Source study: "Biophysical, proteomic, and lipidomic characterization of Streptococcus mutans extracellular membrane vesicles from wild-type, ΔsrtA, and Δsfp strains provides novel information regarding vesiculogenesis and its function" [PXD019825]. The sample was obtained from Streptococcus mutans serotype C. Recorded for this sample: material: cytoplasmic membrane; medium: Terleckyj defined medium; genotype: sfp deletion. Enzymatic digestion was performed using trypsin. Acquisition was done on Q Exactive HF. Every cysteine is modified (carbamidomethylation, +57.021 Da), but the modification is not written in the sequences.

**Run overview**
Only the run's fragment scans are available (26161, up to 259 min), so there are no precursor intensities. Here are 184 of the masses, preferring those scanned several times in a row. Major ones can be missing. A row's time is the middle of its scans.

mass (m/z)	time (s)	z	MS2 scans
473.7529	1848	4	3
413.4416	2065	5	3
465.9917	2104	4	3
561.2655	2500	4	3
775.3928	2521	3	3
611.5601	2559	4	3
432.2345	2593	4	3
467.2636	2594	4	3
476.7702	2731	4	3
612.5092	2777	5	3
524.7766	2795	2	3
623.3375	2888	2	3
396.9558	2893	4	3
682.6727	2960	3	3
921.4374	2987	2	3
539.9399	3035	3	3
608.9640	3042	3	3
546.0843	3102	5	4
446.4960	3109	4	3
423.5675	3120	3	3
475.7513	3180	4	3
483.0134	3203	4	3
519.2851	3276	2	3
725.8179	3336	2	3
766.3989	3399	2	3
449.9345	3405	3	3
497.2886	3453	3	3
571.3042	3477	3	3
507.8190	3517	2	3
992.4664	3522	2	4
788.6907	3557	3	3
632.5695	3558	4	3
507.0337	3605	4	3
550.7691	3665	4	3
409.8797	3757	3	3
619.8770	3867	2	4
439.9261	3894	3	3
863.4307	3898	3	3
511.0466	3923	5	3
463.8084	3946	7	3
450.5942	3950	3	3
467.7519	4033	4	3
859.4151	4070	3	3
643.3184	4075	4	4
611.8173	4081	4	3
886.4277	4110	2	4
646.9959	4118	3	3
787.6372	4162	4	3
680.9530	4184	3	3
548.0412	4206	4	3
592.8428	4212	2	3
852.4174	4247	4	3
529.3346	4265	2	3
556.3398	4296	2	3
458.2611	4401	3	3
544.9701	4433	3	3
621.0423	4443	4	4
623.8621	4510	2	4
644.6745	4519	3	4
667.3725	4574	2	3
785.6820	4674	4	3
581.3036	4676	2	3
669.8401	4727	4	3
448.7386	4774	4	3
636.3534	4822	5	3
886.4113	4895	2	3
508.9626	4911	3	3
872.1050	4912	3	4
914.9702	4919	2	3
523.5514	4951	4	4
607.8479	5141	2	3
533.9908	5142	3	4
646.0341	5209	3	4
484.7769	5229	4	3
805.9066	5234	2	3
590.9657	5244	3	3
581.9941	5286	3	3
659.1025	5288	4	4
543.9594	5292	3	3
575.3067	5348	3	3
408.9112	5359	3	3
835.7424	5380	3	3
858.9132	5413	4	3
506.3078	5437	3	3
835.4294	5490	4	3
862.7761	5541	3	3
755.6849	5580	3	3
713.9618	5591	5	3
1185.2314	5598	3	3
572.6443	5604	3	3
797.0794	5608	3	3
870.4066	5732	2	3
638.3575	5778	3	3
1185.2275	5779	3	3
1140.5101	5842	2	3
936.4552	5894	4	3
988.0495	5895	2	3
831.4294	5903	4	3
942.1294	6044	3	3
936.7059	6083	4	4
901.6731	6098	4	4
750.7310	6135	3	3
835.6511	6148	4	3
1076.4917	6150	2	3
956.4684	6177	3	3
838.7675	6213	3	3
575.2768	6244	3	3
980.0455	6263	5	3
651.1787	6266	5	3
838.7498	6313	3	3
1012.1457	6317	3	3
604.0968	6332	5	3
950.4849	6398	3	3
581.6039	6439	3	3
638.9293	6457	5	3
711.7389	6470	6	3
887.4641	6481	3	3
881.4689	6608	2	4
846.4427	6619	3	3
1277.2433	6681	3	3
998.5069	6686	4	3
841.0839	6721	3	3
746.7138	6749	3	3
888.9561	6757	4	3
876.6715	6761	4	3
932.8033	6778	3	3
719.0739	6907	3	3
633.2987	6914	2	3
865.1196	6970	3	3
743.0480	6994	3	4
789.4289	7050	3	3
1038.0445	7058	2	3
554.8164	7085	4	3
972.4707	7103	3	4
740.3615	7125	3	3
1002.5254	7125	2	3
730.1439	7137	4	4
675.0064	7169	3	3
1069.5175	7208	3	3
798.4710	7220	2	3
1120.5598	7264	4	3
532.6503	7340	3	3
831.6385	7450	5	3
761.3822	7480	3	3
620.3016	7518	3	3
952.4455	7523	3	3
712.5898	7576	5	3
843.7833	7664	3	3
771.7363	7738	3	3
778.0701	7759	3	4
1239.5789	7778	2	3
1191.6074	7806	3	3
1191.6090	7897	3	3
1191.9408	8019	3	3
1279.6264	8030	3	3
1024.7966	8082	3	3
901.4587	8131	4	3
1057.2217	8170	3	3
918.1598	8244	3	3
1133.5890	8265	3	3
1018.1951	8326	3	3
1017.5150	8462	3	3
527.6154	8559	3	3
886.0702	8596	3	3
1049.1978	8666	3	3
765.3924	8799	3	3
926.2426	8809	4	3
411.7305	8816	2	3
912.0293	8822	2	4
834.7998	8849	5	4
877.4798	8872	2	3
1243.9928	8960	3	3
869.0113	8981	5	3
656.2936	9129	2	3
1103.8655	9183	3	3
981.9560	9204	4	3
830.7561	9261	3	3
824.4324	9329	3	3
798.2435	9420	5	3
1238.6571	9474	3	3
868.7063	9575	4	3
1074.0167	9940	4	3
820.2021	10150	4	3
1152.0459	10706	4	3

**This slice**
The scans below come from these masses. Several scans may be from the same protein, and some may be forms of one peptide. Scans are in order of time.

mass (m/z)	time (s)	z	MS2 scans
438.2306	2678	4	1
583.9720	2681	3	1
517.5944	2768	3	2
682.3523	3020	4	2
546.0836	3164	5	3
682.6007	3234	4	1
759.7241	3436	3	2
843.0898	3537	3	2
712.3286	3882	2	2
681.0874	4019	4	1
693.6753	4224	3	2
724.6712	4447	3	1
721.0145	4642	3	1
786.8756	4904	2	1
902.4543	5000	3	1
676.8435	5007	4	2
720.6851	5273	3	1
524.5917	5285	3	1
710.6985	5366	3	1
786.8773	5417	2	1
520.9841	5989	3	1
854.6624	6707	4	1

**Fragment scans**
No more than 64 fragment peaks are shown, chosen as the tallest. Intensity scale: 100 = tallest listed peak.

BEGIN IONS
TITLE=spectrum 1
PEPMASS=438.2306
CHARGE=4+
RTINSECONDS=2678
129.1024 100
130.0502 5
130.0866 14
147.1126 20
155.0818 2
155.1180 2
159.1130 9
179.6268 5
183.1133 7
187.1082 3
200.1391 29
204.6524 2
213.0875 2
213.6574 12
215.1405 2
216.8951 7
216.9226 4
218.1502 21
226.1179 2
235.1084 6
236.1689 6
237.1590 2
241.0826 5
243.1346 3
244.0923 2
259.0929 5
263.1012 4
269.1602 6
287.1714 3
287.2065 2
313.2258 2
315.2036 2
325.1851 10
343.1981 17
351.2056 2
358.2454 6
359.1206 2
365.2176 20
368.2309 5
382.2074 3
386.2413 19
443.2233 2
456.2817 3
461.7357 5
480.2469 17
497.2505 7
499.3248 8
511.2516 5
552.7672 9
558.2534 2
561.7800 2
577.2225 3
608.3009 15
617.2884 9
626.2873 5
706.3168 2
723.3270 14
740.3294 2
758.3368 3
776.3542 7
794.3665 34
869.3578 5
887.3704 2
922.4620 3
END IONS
Assignment: AKSVLEEAKADGADFAK
Certainty: 99%
From: Foldase protein PrsA (prsA, Q8CVC6)
Assignments: 147.1126 y1, 218.1502 y2, 365.2176 y3, 183.1133 y3^2, 480.2469 y4, 608.3009 y6, 723.3270 y7, 794.3665 y8, 922.4620 y9, 461.7357 y9^2, 497.2505 y10^2, 561.7800 y11^2, 626.2873 y12^2, 200.1391 b2, 287.1714 b3, 386.2413 b4, 499.3248 b5, 343.1981 b10^3, 129.1024 y1-H2O, 130.0866 y1-NH3, 776.3542 y8-H2O, 552.7672 y11-H2O^2, 617.2884 y12-H2O^2, 269.1602 b3-H2O, 368.2309 b4-H2O, 358.2454 a4, 159.1130 SV-CO internal, 187.1082 SV internal, 215.1405 LE-CO internal, 235.1084 DF-CO internal, 241.0826 EE-H2O internal, 243.1346 LE internal, 244.0923 ADG internal, 259.0929 EE internal, 263.1012 DF internal, 315.2036 KSV internal, 359.1206 DGAD internal

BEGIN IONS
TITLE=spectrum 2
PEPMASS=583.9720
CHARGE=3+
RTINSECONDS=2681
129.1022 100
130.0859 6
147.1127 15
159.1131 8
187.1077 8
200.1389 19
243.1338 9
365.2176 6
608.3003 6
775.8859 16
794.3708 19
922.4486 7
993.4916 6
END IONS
The same neutral mass as scan 1, in a different charge state and at about the same time. Recurring here: that scan's b2, y1, y3, y6, y8 and y9.
Assignment: AKSVLEEAKADGADFAK
Certainty: 90%
From: Foldase protein PrsA (prsA, Q8CVC6)
Assignments: 147.1127 y1, 365.2176 y3, 608.3003 y6, 794.3708 y8, 922.4486 y9, 993.4916 y10, 775.8859 y15^2, 200.1389 b2, 129.1022 y1-H2O, 130.0859 y1-NH3, 159.1131 SV-CO internal, 187.1077 SV internal, 243.1338 LE internal

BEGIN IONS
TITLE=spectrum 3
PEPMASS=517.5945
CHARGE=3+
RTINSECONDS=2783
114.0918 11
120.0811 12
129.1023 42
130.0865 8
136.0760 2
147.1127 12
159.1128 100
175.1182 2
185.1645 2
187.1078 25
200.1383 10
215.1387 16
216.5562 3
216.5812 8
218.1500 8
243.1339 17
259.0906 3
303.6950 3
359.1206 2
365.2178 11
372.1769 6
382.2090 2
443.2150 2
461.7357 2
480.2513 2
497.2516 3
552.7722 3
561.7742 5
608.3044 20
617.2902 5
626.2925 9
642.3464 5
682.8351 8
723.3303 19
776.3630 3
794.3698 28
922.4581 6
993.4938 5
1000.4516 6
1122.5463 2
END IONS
Against scan 1, the neutral mass is about 199.13 Da lighter. The peaks in common include scan 1's y6, y7, y8, y9, y9^2, y10^2, y11^2 and y12^2. Moved by the same mass: that scan's b4 to 187.1078 (b2 here).
Assignment: SVLEEAKADGADFAK
Certainty: 99%
From: Foldase protein PrsA (prsA, Q8CVC6)
Assignments: 147.1127 y1, 218.1500 y2, 365.2178 y3, 480.2513 y4, 608.3044 y6, 723.3303 y7, 794.3698 y8, 922.4581 y9, 461.7357 y9^2, 993.4938 y10, 497.2516 y10^2, 1122.5463 y11, 561.7742 y11^2, 626.2925 y12^2, 682.8351 y13^2, 187.1078 b2, 129.1023 y1-H2O, 130.0865 y1-NH3, 200.1383 y2-H2O, 776.3630 y8-H2O, 552.7722 y11-H2O^2, 617.2902 y12-H2O^2, 159.1128 a2, 215.1387 LE-CO internal, 243.1339 LE internal, 259.0906 EE internal, 359.1206 DGAD internal, 372.1769 LEE internal, 443.2150 LEEA internal, 120.0811 imm F

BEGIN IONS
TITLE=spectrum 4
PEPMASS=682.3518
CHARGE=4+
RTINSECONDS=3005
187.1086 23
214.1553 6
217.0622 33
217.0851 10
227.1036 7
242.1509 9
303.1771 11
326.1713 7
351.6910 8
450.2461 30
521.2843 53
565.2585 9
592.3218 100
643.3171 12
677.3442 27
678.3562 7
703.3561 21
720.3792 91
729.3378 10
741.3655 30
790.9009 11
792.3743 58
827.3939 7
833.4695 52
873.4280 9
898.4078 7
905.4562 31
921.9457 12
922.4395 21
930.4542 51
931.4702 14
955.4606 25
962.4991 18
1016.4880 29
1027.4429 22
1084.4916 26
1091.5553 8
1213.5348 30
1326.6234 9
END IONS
Assignment: SAYKDYKPEVTAQVIQLDSEDKAK
Certainty: 90%
From: Foldase protein PrsA (prsA, Q8CVC6)
Assignments: 677.3442 y6, 792.3743 y7, 905.4562 y8, 565.2585 b5, 741.3655 b13^2, 790.9009 b14^2, 1016.4880 y9-NH3, 678.3562 y12-H2O^2, 326.1713 PEV internal
Probable second peptide in the scan: SVNGREPSQEELQAAFQR (3+), giving 187.1086 b2, 303.1771 y2, 450.2461 y3, 521.2843 y4, 592.3218 y5, 643.3171 b6, 720.3792 y6, 827.3939 b8, 955.4606 b9, 962.4991 y8, 1213.5348 b11, 1326.6234 b12

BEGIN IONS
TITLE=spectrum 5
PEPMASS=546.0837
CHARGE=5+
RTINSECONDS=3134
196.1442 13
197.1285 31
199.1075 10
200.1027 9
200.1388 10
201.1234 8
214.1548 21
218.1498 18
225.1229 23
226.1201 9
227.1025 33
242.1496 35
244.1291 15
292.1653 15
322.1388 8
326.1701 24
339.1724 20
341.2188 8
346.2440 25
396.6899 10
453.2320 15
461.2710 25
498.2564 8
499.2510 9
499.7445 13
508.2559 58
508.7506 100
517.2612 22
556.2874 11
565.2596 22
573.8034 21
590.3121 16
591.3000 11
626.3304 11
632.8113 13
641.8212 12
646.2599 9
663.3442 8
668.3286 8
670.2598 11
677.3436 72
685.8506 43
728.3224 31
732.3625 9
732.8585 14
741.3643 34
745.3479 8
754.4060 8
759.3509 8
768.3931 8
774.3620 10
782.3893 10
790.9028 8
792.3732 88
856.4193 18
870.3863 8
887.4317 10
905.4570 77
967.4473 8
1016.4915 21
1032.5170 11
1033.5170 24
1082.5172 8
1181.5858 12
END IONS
Same neutral mass as scan 4, at another charge, but 2 min later. The peaks in common include scan 4's b5, b13^2, b14^2, y6, y7 and y8.
Assignment: SAYKDYKPEVTAQVIQLDSEDKAK
Certainty: 99%
From: Foldase protein PrsA (prsA, Q8CVC6)
Assignments: 218.1498 y2, 346.2440 y3, 461.2710 y4, 590.3121 y5, 677.3436 y6, 339.1724 y6^2, 792.3732 y7, 396.6899 y7^2, 905.4570 y8, 453.2320 y8^2, 1033.5170 y9, 517.2612 y9^2, 573.8034 y10^2, 322.1388 b3, 565.2596 b5, 728.3224 b6, 856.4193 b7, 1082.5172 b9, 1181.5858 b10, 591.3000 b10^2, 641.8212 b11^2, 741.3643 b13^2, 790.9028 b14^2, 200.1388 y2-H2O, 201.1234 y2-NH3, 774.3620 y7-H2O, 1016.4915 y9-NH3, 508.2559 y9-H2O^2, 508.7506 y9-NH3^2, 632.8113 b11-H2O^2, 668.3286 b12-H2O^2, 732.3625 b13-H2O^2, 732.8585 b13-NH3^2, 782.3893 b14-NH3^2, 199.1075 PE-CO internal, 200.1027 AQ internal, 214.1548 IQ-CO internal, 227.1025 PE internal, 242.1496 IQ internal, 244.1291 KD internal, 292.1653 YK internal, 326.1701 PEV internal, 341.2188 QVI internal, 498.2564 PEVTA internal

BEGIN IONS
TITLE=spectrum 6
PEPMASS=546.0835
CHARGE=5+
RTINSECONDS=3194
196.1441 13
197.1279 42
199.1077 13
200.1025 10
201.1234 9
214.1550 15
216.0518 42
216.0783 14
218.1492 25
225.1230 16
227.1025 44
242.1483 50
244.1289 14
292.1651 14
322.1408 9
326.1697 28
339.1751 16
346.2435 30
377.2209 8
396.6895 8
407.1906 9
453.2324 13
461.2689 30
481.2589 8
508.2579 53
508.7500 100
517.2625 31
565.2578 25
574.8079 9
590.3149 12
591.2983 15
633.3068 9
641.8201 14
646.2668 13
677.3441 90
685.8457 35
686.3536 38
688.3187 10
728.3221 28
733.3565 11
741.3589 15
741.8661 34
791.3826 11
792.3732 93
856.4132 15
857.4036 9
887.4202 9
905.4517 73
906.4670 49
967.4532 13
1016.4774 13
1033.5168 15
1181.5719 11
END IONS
Same precursor as scan 5. Shared peaks include that scan's y6, y6^2, y7, y7^2, y8, y8^2, y9 and y9^2.
Assignment: SAYKDYKPEVTAQVIQLDSEDKAK
Certainty: 99%
From: Foldase protein PrsA (prsA, Q8CVC6)
Assignments: 218.1492 y2, 346.2435 y3, 461.2689 y4, 590.3149 y5, 677.3441 y6, 339.1751 y6^2, 792.3732 y7, 396.6895 y7^2, 905.4517 y8, 453.2324 y8^2, 1033.5168 y9, 517.2625 y9^2, 322.1408 b3, 565.2578 b5, 728.3221 b6, 856.4132 b7, 1181.5719 b10, 591.2983 b10^2, 641.8201 b11^2, 741.3589 b13^2, 201.1234 y2-NH3, 1016.4774 y9-NH3, 508.2579 y9-H2O^2, 508.7500 y9-NH3^2, 633.3068 b11-NH3^2, 199.1077 PE-CO internal, 200.1025 AQ internal, 214.1550 IQ-CO internal, 227.1025 PE internal, 242.1483 IQ internal, 244.1289 KD internal, 292.1651 YK internal, 326.1697 PEV internal, 407.1906 YKD internal

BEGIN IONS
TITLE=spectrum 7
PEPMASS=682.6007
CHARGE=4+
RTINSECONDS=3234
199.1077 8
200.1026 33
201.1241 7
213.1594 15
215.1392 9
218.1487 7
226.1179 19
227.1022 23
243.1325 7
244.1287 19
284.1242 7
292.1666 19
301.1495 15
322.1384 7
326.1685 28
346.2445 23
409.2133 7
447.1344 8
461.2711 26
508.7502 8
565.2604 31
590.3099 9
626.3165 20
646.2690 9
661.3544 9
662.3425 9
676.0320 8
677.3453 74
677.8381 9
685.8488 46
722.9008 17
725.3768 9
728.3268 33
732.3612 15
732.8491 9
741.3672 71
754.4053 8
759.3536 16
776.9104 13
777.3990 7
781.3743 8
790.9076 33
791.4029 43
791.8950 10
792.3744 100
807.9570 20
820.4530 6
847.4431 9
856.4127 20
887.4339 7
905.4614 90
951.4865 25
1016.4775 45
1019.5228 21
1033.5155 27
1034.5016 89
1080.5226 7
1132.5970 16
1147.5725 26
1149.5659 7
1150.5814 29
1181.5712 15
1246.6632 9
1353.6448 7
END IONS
Against scan 5, the neutral mass is about 0.99 Da heavier. Shared peaks include scan 5's b14^2, y2, y3, y4, y5, y6, y7 and y8. Shifted by that mass: that scan's y9 to 1034.5016.
Assignment: SAYKDYKPEVTAQVIQ[Deamidated]LDSEDKAK
Certainty: 50%
Could also be: SAYKDYKPEVTAQVIQLDSEDKAK with an M+1 precursor, 45%
Deamidation and a 13C precursor both add about 1 Da.
From: Foldase protein PrsA (prsA, Q8CVC6)
Assignments, taking the likeliest candidate: 218.1487 y2, 346.2445 y3, 461.2711 y4, 590.3099 y5, 677.3453 y6, 792.3744 y7, 905.4614 y8, 1034.5016 y9, 1147.5725 y10, 1246.6632 y11, 322.1384 b3, 565.2604 b5, 728.3268 b6, 856.4127 b7, 1181.5712 b10, 1353.6448 b12, 741.3672 b13^2, 790.9076 b14^2, 847.4431 b15^2, 201.1241 y2-NH3, 887.4339 y8-H2O, 1016.4775 y9-H2O, 508.7502 y9-H2O^2, 732.3612 b13-H2O^2, 732.8491 b13-NH3^2, 199.1077 PE-CO internal, 200.1026 AQ internal, 213.1594 VI internal, 215.1392 IQ[Deamidated]-CO internal, 227.1022 PE internal, 243.1325 IQ[Deamidated] internal, 244.1287 KD internal, 292.1666 YK internal, 301.1495 TAQ internal, 326.1685 PEV internal, 447.1344 DSED internal, 626.3165 PEVTAQ internal, 791.4029 b14^2 iso1

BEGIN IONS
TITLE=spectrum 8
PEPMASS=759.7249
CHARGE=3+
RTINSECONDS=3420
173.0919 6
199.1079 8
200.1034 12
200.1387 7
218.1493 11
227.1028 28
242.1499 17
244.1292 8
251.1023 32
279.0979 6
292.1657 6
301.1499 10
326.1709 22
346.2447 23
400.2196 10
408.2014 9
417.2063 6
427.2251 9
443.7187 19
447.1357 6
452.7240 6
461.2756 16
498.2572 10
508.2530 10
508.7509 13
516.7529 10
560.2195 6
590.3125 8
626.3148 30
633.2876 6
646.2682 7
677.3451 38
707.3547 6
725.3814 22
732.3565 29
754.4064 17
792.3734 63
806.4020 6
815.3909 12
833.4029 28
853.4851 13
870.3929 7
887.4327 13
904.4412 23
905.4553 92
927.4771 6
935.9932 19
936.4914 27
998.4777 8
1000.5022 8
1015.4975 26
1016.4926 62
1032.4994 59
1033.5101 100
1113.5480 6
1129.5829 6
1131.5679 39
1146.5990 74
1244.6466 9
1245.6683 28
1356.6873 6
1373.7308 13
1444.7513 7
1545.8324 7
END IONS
Compared with scan 4, this peptide measures about 449.23 Da lighter. Shared peaks include that scan's y6, y7 and y8. Shifted by that mass, divided by the ion's charge: scan 4's b13^2 to 516.7529 (b9^2 here).
Assignment: DYKPEVTAQVIQLDSEDKAK
Certainty: 99%
From: Foldase protein PrsA (prsA, Q8CVC6)
Assignments: 218.1493 y2, 346.2447 y3, 461.2756 y4, 590.3125 y5, 677.3451 y6, 792.3734 y7, 905.4553 y8, 1033.5101 y9, 1146.5990 y10, 1245.6683 y11, 1373.7308 y12, 1444.7513 y13, 935.9932 y17^2, 279.0979 b2, 633.2876 b5, 732.3565 b6, 833.4029 b7, 417.2063 b7^2, 904.4412 b8, 452.7240 b8^2, 1032.4994 b9, 516.7529 b9^2, 1131.5679 b10, 1244.6466 b11, 200.1387 y2-H2O, 1015.4975 y9-H2O, 1016.4926 y9-NH3, 508.2530 y9-H2O^2, 508.7509 y9-NH3^2, 1129.5829 y10-NH3, 1356.6873 y12-NH3, 927.4771 y17-NH3^2, 815.3909 b7-H2O, 408.2014 b7-H2O^2, 443.7187 b8-H2O^2, 1113.5480 b10-H2O, 251.1023 a2, 173.0919 TA internal, 199.1079 PE-CO internal, 200.1034 AQ internal, 227.1028 PE internal, 242.1499 IQ internal, 244.1292 DK internal, 292.1657 YK internal, 301.1499 TAQ internal, 326.1709 PEV internal, 400.2196 VTAQ internal, 447.1357 DSED internal, 498.2572 PEVTA internal, 626.3148 PEVTAQ internal, 936.4914 y17^2 iso1

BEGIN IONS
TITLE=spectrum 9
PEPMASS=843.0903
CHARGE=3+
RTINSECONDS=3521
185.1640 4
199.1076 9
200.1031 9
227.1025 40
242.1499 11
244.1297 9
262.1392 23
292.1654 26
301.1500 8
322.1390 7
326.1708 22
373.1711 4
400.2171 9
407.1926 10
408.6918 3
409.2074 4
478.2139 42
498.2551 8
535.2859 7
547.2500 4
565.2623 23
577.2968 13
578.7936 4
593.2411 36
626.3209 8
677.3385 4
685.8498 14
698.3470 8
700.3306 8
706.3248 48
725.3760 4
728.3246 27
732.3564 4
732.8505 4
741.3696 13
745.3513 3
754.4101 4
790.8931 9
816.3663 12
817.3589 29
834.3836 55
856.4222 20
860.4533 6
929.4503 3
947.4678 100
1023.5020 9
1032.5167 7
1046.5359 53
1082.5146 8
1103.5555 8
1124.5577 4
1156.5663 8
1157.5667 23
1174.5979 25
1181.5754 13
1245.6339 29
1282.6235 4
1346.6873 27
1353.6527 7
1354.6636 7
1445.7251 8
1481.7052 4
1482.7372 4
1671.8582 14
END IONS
Relative to scan 4, the neutral mass is about 199.13 Da lighter. Shared peaks include scan 4's b5, b13^2 and b14^2. Shifted by that mass: that scan's y6 to 478.2139 (y4 here), y7 to 593.2411 (y5 here), y8 to 706.3248 (y6 here).
Assignment: SAYKDYKPEVTAQVIQLDSEDK
Certainty: 99%
From: Foldase protein PrsA (prsA, Q8CVC6)
Assignments: 262.1392 y2, 478.2139 y4, 593.2411 y5, 706.3248 y6, 834.3836 y7, 947.4678 y8, 1046.5359 y9, 1174.5979 y10, 1245.6339 y11, 1346.6873 y12, 1671.8582 y15, 1103.5555 y19^2, 322.1390 b3, 565.2623 b5, 728.3246 b6, 856.4222 b7, 1082.5146 b9, 1181.5754 b10, 1282.6235 b11, 1353.6527 b12, 677.3385 b12^2, 741.3696 b13^2, 790.8931 b14^2, 244.1297 y2-H2O, 373.1711 y3-H2O, 816.3663 y7-H2O, 817.3589 y7-NH3, 408.6918 y7-H2O^2, 929.4503 y8-H2O, 1157.5667 y10-NH3, 578.7936 y10-H2O^2, 547.2500 b5-H2O, 732.3564 b13-H2O^2, 732.8505 b13-NH3^2, 1124.5577 b20-H2O^2, 700.3306 a6, 199.1076 PE-CO internal, 200.1031 AQ internal, 227.1025 PE internal, 242.1499 IQ internal, 292.1654 YK internal, 301.1500 TAQ internal, 326.1708 PEV internal, 400.2171 VTAQ internal, 407.1926 YKD internal, 498.2551 PEVTA internal, 535.2859 KDYK internal, 1354.6636 b12 iso1

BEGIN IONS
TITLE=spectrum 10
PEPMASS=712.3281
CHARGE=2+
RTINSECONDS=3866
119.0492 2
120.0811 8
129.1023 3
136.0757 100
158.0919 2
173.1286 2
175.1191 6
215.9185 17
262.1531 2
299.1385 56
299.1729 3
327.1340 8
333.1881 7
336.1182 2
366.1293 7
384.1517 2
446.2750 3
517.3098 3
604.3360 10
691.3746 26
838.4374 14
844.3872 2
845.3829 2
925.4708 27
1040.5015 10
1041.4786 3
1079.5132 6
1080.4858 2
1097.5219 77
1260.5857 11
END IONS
Assignment: YYGDSFSSALASR
Certainty: 99%
From: Foldase protein PrsA (prsA, Q8CVC6)
Assignments: 175.1191 y1, 262.1531 y2, 333.1881 y3, 446.2750 y4, 517.3098 y5, 604.3360 y6, 691.3746 y7, 838.4374 y8, 925.4708 y9, 1040.5015 y10, 1097.5219 y11, 1260.5857 y12, 327.1340 b2, 384.1517 b3, 158.0919 y1-NH3, 1079.5132 y11-H2O, 1080.4858 y11-NH3, 299.1385 a2, 336.1182 YGD internal, 120.0811 imm F, 136.0757 imm Y

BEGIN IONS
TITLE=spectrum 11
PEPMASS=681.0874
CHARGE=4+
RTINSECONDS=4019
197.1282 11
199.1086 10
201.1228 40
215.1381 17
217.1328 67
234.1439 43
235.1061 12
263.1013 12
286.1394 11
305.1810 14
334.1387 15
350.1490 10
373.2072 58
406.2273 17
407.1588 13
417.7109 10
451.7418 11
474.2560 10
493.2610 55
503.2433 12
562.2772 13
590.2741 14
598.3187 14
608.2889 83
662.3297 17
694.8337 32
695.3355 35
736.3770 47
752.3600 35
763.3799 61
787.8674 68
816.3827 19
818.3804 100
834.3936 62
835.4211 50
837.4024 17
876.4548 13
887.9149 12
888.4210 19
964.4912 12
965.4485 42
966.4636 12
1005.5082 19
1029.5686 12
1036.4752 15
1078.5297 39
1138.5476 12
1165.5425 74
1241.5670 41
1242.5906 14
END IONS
Assignment: IATM[Oxidation]KGDTITVADFYNEVKN[Deamidated]STASK
Certainty: 98%
From: Foldase protein PrsA (prsA, Q8CVC6)
Assignments: 234.1439 y2, 305.1810 y3, 406.2273 y4, 493.2610 y5, 608.2889 y6, 736.3770 y7, 964.4912 y9, 1078.5297 y10, 694.8337 y12^2, 752.3600 y13^2, 787.8674 y14^2, 837.4024 y15^2, 887.9149 y16^2, 834.3936 b8, 417.7109 b8^2, 474.2560 b9^2, 590.2741 y6-H2O, 816.3827 b8-H2O, 197.1282 TI-H2O internal, 201.1228 TV internal, 215.1381 TI internal, 235.1061 DF-CO internal, 263.1013 DF internal, 286.1394 VAD internal, 334.1387 ADF internal, 695.3355 y12^2 iso1, 888.4210 y16^2 iso1

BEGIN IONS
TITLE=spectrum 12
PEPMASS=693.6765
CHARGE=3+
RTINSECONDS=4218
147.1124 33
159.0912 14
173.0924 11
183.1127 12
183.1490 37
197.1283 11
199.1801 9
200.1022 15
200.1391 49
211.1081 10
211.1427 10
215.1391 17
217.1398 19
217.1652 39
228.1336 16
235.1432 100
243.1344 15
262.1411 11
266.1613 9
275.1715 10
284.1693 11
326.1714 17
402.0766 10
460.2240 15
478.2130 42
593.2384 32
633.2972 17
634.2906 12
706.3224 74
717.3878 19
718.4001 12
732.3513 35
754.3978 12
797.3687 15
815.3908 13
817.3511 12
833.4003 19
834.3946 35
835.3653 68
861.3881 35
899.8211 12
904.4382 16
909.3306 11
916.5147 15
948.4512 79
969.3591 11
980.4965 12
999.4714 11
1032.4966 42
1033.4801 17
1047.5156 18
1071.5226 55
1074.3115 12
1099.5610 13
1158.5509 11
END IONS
Compared with scan 8, this peptide measures about 198.15 Da lighter. The peaks in common include scan 8's b6, b7, b8 and b9. Shifted by that mass: that scan's y9 to 835.3653 (y7 here), y10 to 948.4512 (y8 here), y11 to 1047.5156 (y9 here).
Assignment: DYKPEVTAQVIQ[Deamidated]LDSEDK
Certainty: 99%
From: Foldase protein PrsA (prsA, Q8CVC6)
Assignments: 147.1124 y1, 262.1411 y2, 478.2130 y4, 593.2384 y5, 706.3224 y6, 835.3653 y7, 948.4512 y8, 1047.5156 y9, 732.3513 b6, 833.4003 b7, 904.4382 b8, 1032.4966 b9, 817.3511 y7-H2O, 1158.5509 y10-NH3, 815.3908 b7-H2O, 173.0924 TA internal, 200.1022 AQ internal, 200.1391 QV-CO internal, 215.1391 IQ[Deamidated]-CO internal, 228.1336 QV internal, 243.1344 IQ[Deamidated] internal, 326.1714 PEV internal

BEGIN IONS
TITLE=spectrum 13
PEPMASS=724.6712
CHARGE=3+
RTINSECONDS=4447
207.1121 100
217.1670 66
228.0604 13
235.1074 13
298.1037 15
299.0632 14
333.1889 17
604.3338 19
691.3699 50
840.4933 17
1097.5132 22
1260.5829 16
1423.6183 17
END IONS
Assignment: AYNEAAKYYGDSFSSALASR with an M+1 precursor
Certainty: 75%
Could also be: AYN[Deamidated]EAAKYYGDSFSSALASR, 15%
Deamidation and a 13C precursor both add about 1 Da.
From: Foldase protein PrsA (prsA, Q8CVC6)
Assignments, taking the likeliest candidate: 333.1889 y3, 604.3338 y6, 691.3699 y7, 1097.5132 y11, 1260.5829 y12, 235.1074 b2, 207.1121 a2

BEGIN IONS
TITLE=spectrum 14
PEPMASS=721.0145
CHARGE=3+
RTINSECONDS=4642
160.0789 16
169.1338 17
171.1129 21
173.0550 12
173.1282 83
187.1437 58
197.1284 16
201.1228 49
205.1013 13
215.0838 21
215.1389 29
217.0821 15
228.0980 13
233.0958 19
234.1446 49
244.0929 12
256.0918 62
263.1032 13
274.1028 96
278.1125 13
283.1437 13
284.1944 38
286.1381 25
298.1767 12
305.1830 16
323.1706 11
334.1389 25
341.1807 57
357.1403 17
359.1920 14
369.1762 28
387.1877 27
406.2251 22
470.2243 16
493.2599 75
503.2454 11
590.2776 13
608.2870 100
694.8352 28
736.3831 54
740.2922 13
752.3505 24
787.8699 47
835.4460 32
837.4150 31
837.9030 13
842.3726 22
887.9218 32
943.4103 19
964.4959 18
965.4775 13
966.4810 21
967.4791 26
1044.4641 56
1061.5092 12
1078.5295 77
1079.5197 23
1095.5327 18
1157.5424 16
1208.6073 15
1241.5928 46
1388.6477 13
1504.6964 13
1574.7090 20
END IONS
Compared with scan 11, this peptide measures about 560.30 Da lighter. Shared peaks include scan 11's y7, y9, y10, y12^2, y13^2, y14^2, y15^2 and y16^2. Shifted by that mass: that scan's b8 to 274.1028 (b3 here).
Assignment: GDTITVADFYNEVKN[Deamidated]STASK
Certainty: 99%
From: Foldase protein PrsA (prsA, Q8CVC6)
Assignments: 234.1446 y2, 305.1830 y3, 406.2251 y4, 493.2599 y5, 608.2870 y6, 736.3831 y7, 835.4460 y8, 964.4959 y9, 1078.5295 y10, 1241.5928 y11, 1388.6477 y12, 694.8352 y12^2, 752.3505 y13^2, 1574.7090 y14, 787.8699 y14^2, 837.4150 y15^2, 887.9218 y16^2, 173.0550 b2, 274.1028 b3, 387.1877 b4, 590.2776 y6-H2O, 1061.5092 y10-NH3, 256.0918 b3-H2O, 369.1762 b4-H2O, 470.2243 b5-H2O, 359.1920 a4, 171.1129 VA internal, 173.1282 TV-CO internal, 187.1437 TI-CO internal, 197.1284 TI-H2O internal, 201.1228 TV internal, 215.1389 TI internal, 217.0821 DT internal, 244.0929 NE internal, 263.1032 DF internal, 278.1125 YN internal, 286.1381 VAD internal, 334.1389 ADF internal

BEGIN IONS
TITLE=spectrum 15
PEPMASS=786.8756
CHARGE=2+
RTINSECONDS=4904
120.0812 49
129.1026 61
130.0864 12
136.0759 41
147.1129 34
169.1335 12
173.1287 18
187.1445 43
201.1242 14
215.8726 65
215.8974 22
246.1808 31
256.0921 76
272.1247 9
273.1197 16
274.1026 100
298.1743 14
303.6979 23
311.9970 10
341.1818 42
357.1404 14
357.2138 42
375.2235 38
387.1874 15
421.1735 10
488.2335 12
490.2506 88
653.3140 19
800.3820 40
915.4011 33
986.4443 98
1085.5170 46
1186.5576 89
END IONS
Against scan 14, the neutral mass is about 588.29 Da lighter. The peaks in common include scan 14's b3 and b4. Shifted by that mass: scan 14's y10 to 490.2506 (y4 here), y11 to 653.3140 (y5 here), y14 to 986.4443 (y8 here).
Assignment: GDTITVADFYN[Deamidated]EVK
Certainty: 99%
From: Foldase protein PrsA (prsA, Q8CVC6)
Assignments: 147.1129 y1, 246.1808 y2, 375.2235 y3, 490.2506 y4, 653.3140 y5, 800.3820 y6, 915.4011 y7, 986.4443 y8, 1085.5170 y9, 1186.5576 y10, 274.1026 b3, 387.1874 b4, 488.2335 b5, 129.1026 y1-H2O, 130.0864 y1-NH3, 357.2138 y3-H2O, 256.0921 b3-H2O, 173.1287 TV-CO internal, 201.1242 TV internal, 120.0812 imm F, 136.0759 imm Y

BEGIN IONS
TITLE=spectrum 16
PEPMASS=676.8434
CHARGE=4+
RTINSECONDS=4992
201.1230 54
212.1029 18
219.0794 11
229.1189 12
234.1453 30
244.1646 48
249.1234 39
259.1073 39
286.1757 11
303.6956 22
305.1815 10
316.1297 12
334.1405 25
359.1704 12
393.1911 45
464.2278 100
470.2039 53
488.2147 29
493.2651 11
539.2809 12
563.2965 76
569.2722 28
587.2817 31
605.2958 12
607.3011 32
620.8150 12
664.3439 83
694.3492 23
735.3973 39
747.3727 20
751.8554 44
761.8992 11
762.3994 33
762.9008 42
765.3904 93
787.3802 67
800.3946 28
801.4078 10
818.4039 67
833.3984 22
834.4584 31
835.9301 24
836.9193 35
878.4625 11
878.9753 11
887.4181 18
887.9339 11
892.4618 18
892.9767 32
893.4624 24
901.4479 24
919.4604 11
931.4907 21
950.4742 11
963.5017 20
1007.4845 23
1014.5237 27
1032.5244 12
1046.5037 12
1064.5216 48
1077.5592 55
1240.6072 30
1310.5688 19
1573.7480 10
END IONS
Against scan 11, this peptide measures about 16.98 Da lighter. Shared peaks include that scan's y2, y3 and y5.
Assignment: IATMKGDTITVADFYNEVKNSTASK
Certainty: 99%
From: Foldase protein PrsA (prsA, Q8CVC6)
Assignments: 234.1453 y2, 305.1815 y3, 493.2651 y5, 607.3011 y6, 735.3973 y7, 834.4584 y8, 963.5017 y9, 1077.5592 y10, 539.2809 y10^2, 1240.6072 y11, 620.8150 y11^2, 694.3492 y12^2, 751.8554 y13^2, 1573.7480 y14, 787.3802 y14^2, 836.9193 y15^2, 286.1757 b3, 818.4039 b8, 931.4907 b9, 1032.5244 b10, 800.3946 b8-H2O, 1014.5237 b10-H2O
Probable second peptide in the scan: EFGATVIDMGGGQTTVASMR (3+), giving 334.1405 b3, 393.1911 y3, 464.2278 y4, 563.2965 y5, 605.2958 b6, 664.3439 y6, 765.3904 y7, 833.3984 b8, 950.4742 y9

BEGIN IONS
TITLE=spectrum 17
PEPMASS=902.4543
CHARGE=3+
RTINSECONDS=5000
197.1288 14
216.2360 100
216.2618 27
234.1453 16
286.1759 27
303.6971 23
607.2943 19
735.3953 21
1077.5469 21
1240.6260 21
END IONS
Assignment: IATMKGDTITVADFYNEVKNSTASK with an M+1 precursor
Certainty: 90%
From: Foldase protein PrsA (prsA, Q8CVC6)
Assignments: 234.1453 y2, 607.2943 y6, 735.3953 y7, 1077.5469 y10, 1240.6260 y11, 286.1759 b3

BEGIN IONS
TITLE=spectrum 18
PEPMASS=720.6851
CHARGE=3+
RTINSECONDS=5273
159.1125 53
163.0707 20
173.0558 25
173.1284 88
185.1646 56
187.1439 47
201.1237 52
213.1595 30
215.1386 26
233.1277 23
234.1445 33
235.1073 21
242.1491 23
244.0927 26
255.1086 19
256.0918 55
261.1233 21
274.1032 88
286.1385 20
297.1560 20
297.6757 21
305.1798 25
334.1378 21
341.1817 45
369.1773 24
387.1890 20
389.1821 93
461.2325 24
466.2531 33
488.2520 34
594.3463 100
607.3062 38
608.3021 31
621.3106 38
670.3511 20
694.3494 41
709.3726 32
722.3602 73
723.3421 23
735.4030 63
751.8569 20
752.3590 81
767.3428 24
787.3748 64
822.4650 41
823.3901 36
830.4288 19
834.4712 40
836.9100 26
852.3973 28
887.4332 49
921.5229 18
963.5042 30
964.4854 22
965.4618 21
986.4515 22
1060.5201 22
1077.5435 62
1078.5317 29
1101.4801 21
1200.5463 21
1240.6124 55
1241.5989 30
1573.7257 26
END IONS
Compared with scan 14, the neutral mass is about 0.99 Da lighter. Shared peaks include scan 14's b2, b3, b4, y2 and y3. Shifted by that mass: that scan's y6 to 607.3062, y7 to 735.4030, y8 to 834.4712, y9 to 963.5042, y10 to 1077.5435.
Assignment: GDTITVADFYNEVKNSTASK
Certainty: 99%
From: Foldase protein PrsA (prsA, Q8CVC6)
Assignments: 234.1445 y2, 305.1798 y3, 607.3062 y6, 735.4030 y7, 834.4712 y8, 963.5042 y9, 1077.5435 y10, 1240.6124 y11, 694.3494 y12^2, 751.8569 y13^2, 1573.7257 y14, 787.3748 y14^2, 836.9100 y15^2, 887.4332 y16^2, 173.0558 b2, 274.1032 b3, 387.1890 b4, 1060.5201 y10-NH3, 256.0918 b3-H2O, 369.1773 b4-H2O, 286.1385 VAD internal, 334.1378 ADF internal

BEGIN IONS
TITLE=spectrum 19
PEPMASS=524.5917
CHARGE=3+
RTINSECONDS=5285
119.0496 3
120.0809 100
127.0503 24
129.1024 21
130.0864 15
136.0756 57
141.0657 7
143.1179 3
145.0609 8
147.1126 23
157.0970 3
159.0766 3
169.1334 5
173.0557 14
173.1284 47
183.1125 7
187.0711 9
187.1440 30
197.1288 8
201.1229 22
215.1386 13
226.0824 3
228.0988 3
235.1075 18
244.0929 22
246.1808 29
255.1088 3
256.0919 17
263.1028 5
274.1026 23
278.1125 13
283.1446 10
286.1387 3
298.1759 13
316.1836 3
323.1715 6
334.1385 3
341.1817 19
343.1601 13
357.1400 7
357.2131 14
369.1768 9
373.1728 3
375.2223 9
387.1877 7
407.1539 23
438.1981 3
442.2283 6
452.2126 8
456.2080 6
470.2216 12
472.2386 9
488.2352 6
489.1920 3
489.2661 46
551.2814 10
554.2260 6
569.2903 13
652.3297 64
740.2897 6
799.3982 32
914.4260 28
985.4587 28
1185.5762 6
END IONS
Relative to scan 15, this peptide measures about 0.98 Da lighter. Recurring here: that scan's b3, b4, b5, y1, y2 and y3. Moved by the same mass: scan 15's y4 to 489.2661, y5 to 652.3297, y6 to 799.3982, y7 to 914.4260, y8 to 985.4587.
Assignment: GDTITVADFYNEVK
Certainty: 99%
From: Foldase protein PrsA (prsA, Q8CVC6)
Assignments: 147.1126 y1, 246.1808 y2, 375.2223 y3, 489.2661 y4, 652.3297 y5, 799.3982 y6, 914.4260 y7, 985.4587 y8, 1185.5762 y10, 173.0557 b2, 274.1026 b3, 387.1877 b4, 488.2352 b5, 129.1024 y1-H2O, 130.0864 y1-NH3, 357.2131 y3-H2O, 472.2386 y4-NH3, 256.0919 b3-H2O, 369.1768 b4-H2O, 470.2216 b5-H2O, 569.2903 b6-H2O, 145.0609 a2, 159.0766 AD-CO internal, 173.1284 TV-CO internal, 183.1125 TV-H2O internal, 187.0711 AD internal, 187.1440 TI-CO internal, 197.1288 TI-H2O internal, 201.1229 TV internal, 215.1386 TI internal, 226.0824 NE-H2O internal, 235.1075 DF-CO internal, 244.0929 NE internal, 263.1028 DF internal, 278.1125 YN internal, 286.1387 VAD internal, 298.1759 TIT-H2O internal, 316.1836 TIT internal, 334.1385 ADF internal, 343.1601 NEV internal, 407.1539 YNE internal, 554.2260 FYNE internal, 120.0809 imm F, 136.0756 imm Y

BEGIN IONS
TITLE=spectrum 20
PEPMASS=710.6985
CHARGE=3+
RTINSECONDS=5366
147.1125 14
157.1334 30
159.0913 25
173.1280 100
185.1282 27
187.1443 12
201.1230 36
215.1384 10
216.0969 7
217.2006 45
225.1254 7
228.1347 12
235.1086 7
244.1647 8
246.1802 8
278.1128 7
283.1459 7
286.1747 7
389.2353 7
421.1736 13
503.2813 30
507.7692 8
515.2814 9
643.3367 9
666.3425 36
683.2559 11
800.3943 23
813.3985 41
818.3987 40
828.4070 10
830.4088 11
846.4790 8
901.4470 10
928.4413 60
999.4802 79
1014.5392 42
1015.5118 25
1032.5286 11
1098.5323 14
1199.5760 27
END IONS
Relative to scan 16, this peptide measures about 574.27 Da lighter. Recurring here: that scan's b3, b8 and b10. Shifted by that mass: scan 16's y9 to 389.2353 (y3 here), y10 to 503.2813 (y4 here), y11 to 666.3425 (y5 here), y14 to 999.4802 (y8 here).
Assignment: IATMKGDTITVADFYNE[Methyl]VK
Certainty: 90%
From: Foldase protein PrsA (prsA, Q8CVC6)
Assignments: 147.1125 y1, 246.1802 y2, 389.2353 y3, 503.2813 y4, 666.3425 y5, 813.3985 y6, 928.4413 y7, 999.4802 y8, 1098.5323 y9, 1199.5760 y10, 185.1282 b2, 286.1747 b3, 818.3987 b8, 1032.5286 b10, 800.3943 b8-H2O, 1014.5392 b10-H2O, 1015.5118 b10-NH3, 507.7692 b10-H2O^2, 157.1334 a2, 173.1280 TV-CO internal, 187.1443 TI-CO internal, 201.1230 TV internal, 215.1384 TI internal, 278.1128 YN internal

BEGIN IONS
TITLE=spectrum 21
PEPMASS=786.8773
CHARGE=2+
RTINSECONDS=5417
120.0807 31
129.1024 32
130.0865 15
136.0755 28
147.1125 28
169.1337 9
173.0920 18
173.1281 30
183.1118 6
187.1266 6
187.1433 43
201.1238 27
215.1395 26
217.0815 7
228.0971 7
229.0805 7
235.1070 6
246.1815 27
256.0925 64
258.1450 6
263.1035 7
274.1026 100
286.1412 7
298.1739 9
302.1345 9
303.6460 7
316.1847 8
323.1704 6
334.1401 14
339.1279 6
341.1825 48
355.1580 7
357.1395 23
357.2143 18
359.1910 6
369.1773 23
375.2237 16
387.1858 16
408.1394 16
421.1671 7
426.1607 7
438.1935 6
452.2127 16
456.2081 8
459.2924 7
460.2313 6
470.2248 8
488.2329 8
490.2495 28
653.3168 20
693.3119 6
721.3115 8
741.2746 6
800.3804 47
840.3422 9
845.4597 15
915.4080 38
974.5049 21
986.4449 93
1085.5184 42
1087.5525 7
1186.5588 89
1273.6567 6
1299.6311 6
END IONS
Same precursor as scan 15, but 9 min later. Shared peaks include scan 15's y3, y4, y5, y6, y7, y8, y9 and y10.
Assignment: GDTITVADFYN[Deamidated]EVK
Certainty: 99%
From: Foldase protein PrsA (prsA, Q8CVC6)
Assignments: 147.1125 y1, 246.1815 y2, 375.2237 y3, 490.2495 y4, 653.3168 y5, 800.3804 y6, 915.4080 y7, 986.4449 y8, 1085.5184 y9, 1186.5588 y10, 274.1026 b3, 387.1858 b4, 488.2329 b5, 129.1024 y1-H2O, 130.0865 y1-NH3, 357.2143 y3-H2O, 256.0925 b3-H2O, 369.1773 b4-H2O, 470.2248 b5-H2O, 359.1910 a4, 173.1281 TV-CO internal, 183.1118 TV-H2O internal, 187.1433 TI-CO internal, 201.1238 TV internal, 215.1395 TI internal, 217.0815 DT internal, 235.1070 DF-CO internal, 263.1035 DF internal, 286.1412 VAD internal, 298.1739 TIT-H2O internal, 316.1847 TIT internal, 334.1401 ADF internal, 408.1394 YN[Deamidated]E internal, 120.0807 imm F, 136.0755 imm Y

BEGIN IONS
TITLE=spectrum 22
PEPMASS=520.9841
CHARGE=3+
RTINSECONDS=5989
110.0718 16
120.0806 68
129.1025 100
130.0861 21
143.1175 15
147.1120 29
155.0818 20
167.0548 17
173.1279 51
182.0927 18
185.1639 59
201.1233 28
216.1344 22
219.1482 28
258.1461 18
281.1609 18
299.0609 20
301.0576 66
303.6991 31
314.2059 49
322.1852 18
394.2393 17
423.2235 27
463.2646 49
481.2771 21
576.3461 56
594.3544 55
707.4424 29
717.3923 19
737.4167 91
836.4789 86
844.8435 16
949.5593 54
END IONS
Assignment: QAVLSLLVSKVFEK
Certainty: 90%
From: Foldase protein PrsA (prsA, Q8CVC6)
Assignments: 147.1120 y1, 423.2235 y3, 737.4167 y6, 836.4789 y7, 949.5593 y8, 129.1025 y1-H2O, 130.0861 y1-NH3, 258.1461 y2-H2O, 182.0927 b2-H2O, 281.1609 b3-H2O, 394.2393 b4-H2O, 481.2771 b5-H2O, 594.3544 b6-H2O, 707.4424 b7-H2O, 173.1279 LS-CO internal, 201.1233 LS internal, 216.1344 SK internal, 314.2059 LSL internal, 120.0806 imm F

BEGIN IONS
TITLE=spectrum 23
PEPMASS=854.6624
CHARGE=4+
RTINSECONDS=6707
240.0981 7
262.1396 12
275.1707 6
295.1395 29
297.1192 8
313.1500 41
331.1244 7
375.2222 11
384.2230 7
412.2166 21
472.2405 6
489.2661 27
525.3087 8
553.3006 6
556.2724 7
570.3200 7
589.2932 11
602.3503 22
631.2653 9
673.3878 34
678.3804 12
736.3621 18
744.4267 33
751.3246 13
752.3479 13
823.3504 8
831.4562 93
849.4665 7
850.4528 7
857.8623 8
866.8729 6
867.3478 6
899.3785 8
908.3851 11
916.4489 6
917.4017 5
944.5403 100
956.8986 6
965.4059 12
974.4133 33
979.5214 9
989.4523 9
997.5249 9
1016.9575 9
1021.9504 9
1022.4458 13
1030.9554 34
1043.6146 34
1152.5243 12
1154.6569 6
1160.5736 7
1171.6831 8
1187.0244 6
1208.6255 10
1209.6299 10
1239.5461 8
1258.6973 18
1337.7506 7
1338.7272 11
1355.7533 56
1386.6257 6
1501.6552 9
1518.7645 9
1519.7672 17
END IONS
Assignment: DNTKGDKTEYSFDSGSTNLPSQVLSAALNLDK
Certainty: 90%
From: Foldase protein PrsA (prsA, Q8CVC6)
Assignments: 262.1396 y2, 375.2222 y3, 489.2661 y4, 602.3503 y5, 673.3878 y6, 744.4267 y7, 831.4562 y8, 944.5403 y9, 1043.6146 y10, 1258.6973 y12, 1355.7533 y13, 678.3804 y13^2, 331.1244 b3, 631.2653 b6, 989.4523 b9, 1152.5243 b10, 1239.5461 b11, 1386.6257 b12, 1501.6552 b13, 751.3246 b13^2, 823.3504 b15^2, 866.8729 b16^2, 917.4017 b17^2, 974.4133 b18^2, 1030.9554 b19^2, 1187.0244 b22^2, 472.2405 y4-NH3, 1337.7506 y13-H2O, 1338.7272 y13-NH3, 857.8623 b16-H2O^2, 908.3851 b17-H2O^2, 965.4059 b18-H2O^2, 1021.9504 b19-H2O^2, 1022.4458 b19-NH3^2, 295.1395 PSQ-H2O internal, 313.1500 PSQ internal, 412.2166 NLPS internal
Probable second peptide in the scan: EQGLDNLKVIDLPSDQKPYVYFIFAQDQK (4+), giving 275.1707 y2, 589.2932 y5, 736.3621 y6, 997.5249 b9, 1518.7645 y12

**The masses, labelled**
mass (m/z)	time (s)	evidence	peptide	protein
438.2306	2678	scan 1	AKSVLEEAKADGADFAK	prsA
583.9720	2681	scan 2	AKSVLEEAKADGADFAK	prsA
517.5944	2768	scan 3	SVLEEAKADGADFAK	prsA
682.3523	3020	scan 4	SAYKDYKPEVTAQVIQLDSEDKAK	prsA
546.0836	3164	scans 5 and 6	SAYKDYKPEVTAQVIQLDSEDKAK	prsA
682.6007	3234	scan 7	SAYKDYKPEVTAQVIQ[Deamidated]LDSEDKAK (uncertain)	prsA
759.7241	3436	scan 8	DYKPEVTAQVIQLDSEDKAK	prsA
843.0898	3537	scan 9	SAYKDYKPEVTAQVIQLDSEDK	prsA
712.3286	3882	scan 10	YYGDSFSSALASR	prsA
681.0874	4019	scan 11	IATM[Oxidation]KGDTITVADFYNEVKN[Deamidated]STASK	prsA
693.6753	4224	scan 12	DYKPEVTAQVIQ[Deamidated]LDSEDK	prsA
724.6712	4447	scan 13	AYNEAAKYYGDSFSSALASR with an M+1 precursor (uncertain)	prsA
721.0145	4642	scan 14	GDTITVADFYNEVKN[Deamidated]STASK	prsA
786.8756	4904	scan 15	GDTITVADFYN[Deamidated]EVK	prsA
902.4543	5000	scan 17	IATMKGDTITVADFYNEVKNSTASK with an M+1 precursor	prsA
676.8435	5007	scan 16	IATMKGDTITVADFYNEVKNSTASK	prsA
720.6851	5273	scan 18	GDTITVADFYNEVKNSTASK	prsA
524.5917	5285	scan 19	GDTITVADFYNEVK	prsA
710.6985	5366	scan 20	IATMKGDTITVADFYNE[Methyl]VK	prsA
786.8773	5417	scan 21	GDTITVADFYN[Deamidated]EVK	prsA
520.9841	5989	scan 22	QAVLSLLVSKVFEK	prsA
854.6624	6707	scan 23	DNTKGDKTEYSFDSGSTNLPSQVLSAALNLDK	prsA

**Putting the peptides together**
- Scans 1, 2, 3, 4, 5, 6, 7, 8, 9, 10, 11, 12, 13, 14, 15, 16, 17, 18, 19, 20, 21, 22 and 23: 14 peptides of Foldase protein PrsA (prsA, Q8CVC6). These scans cover residues 31-69, 83-102, 138-176 and 180-211 of its 333 residues.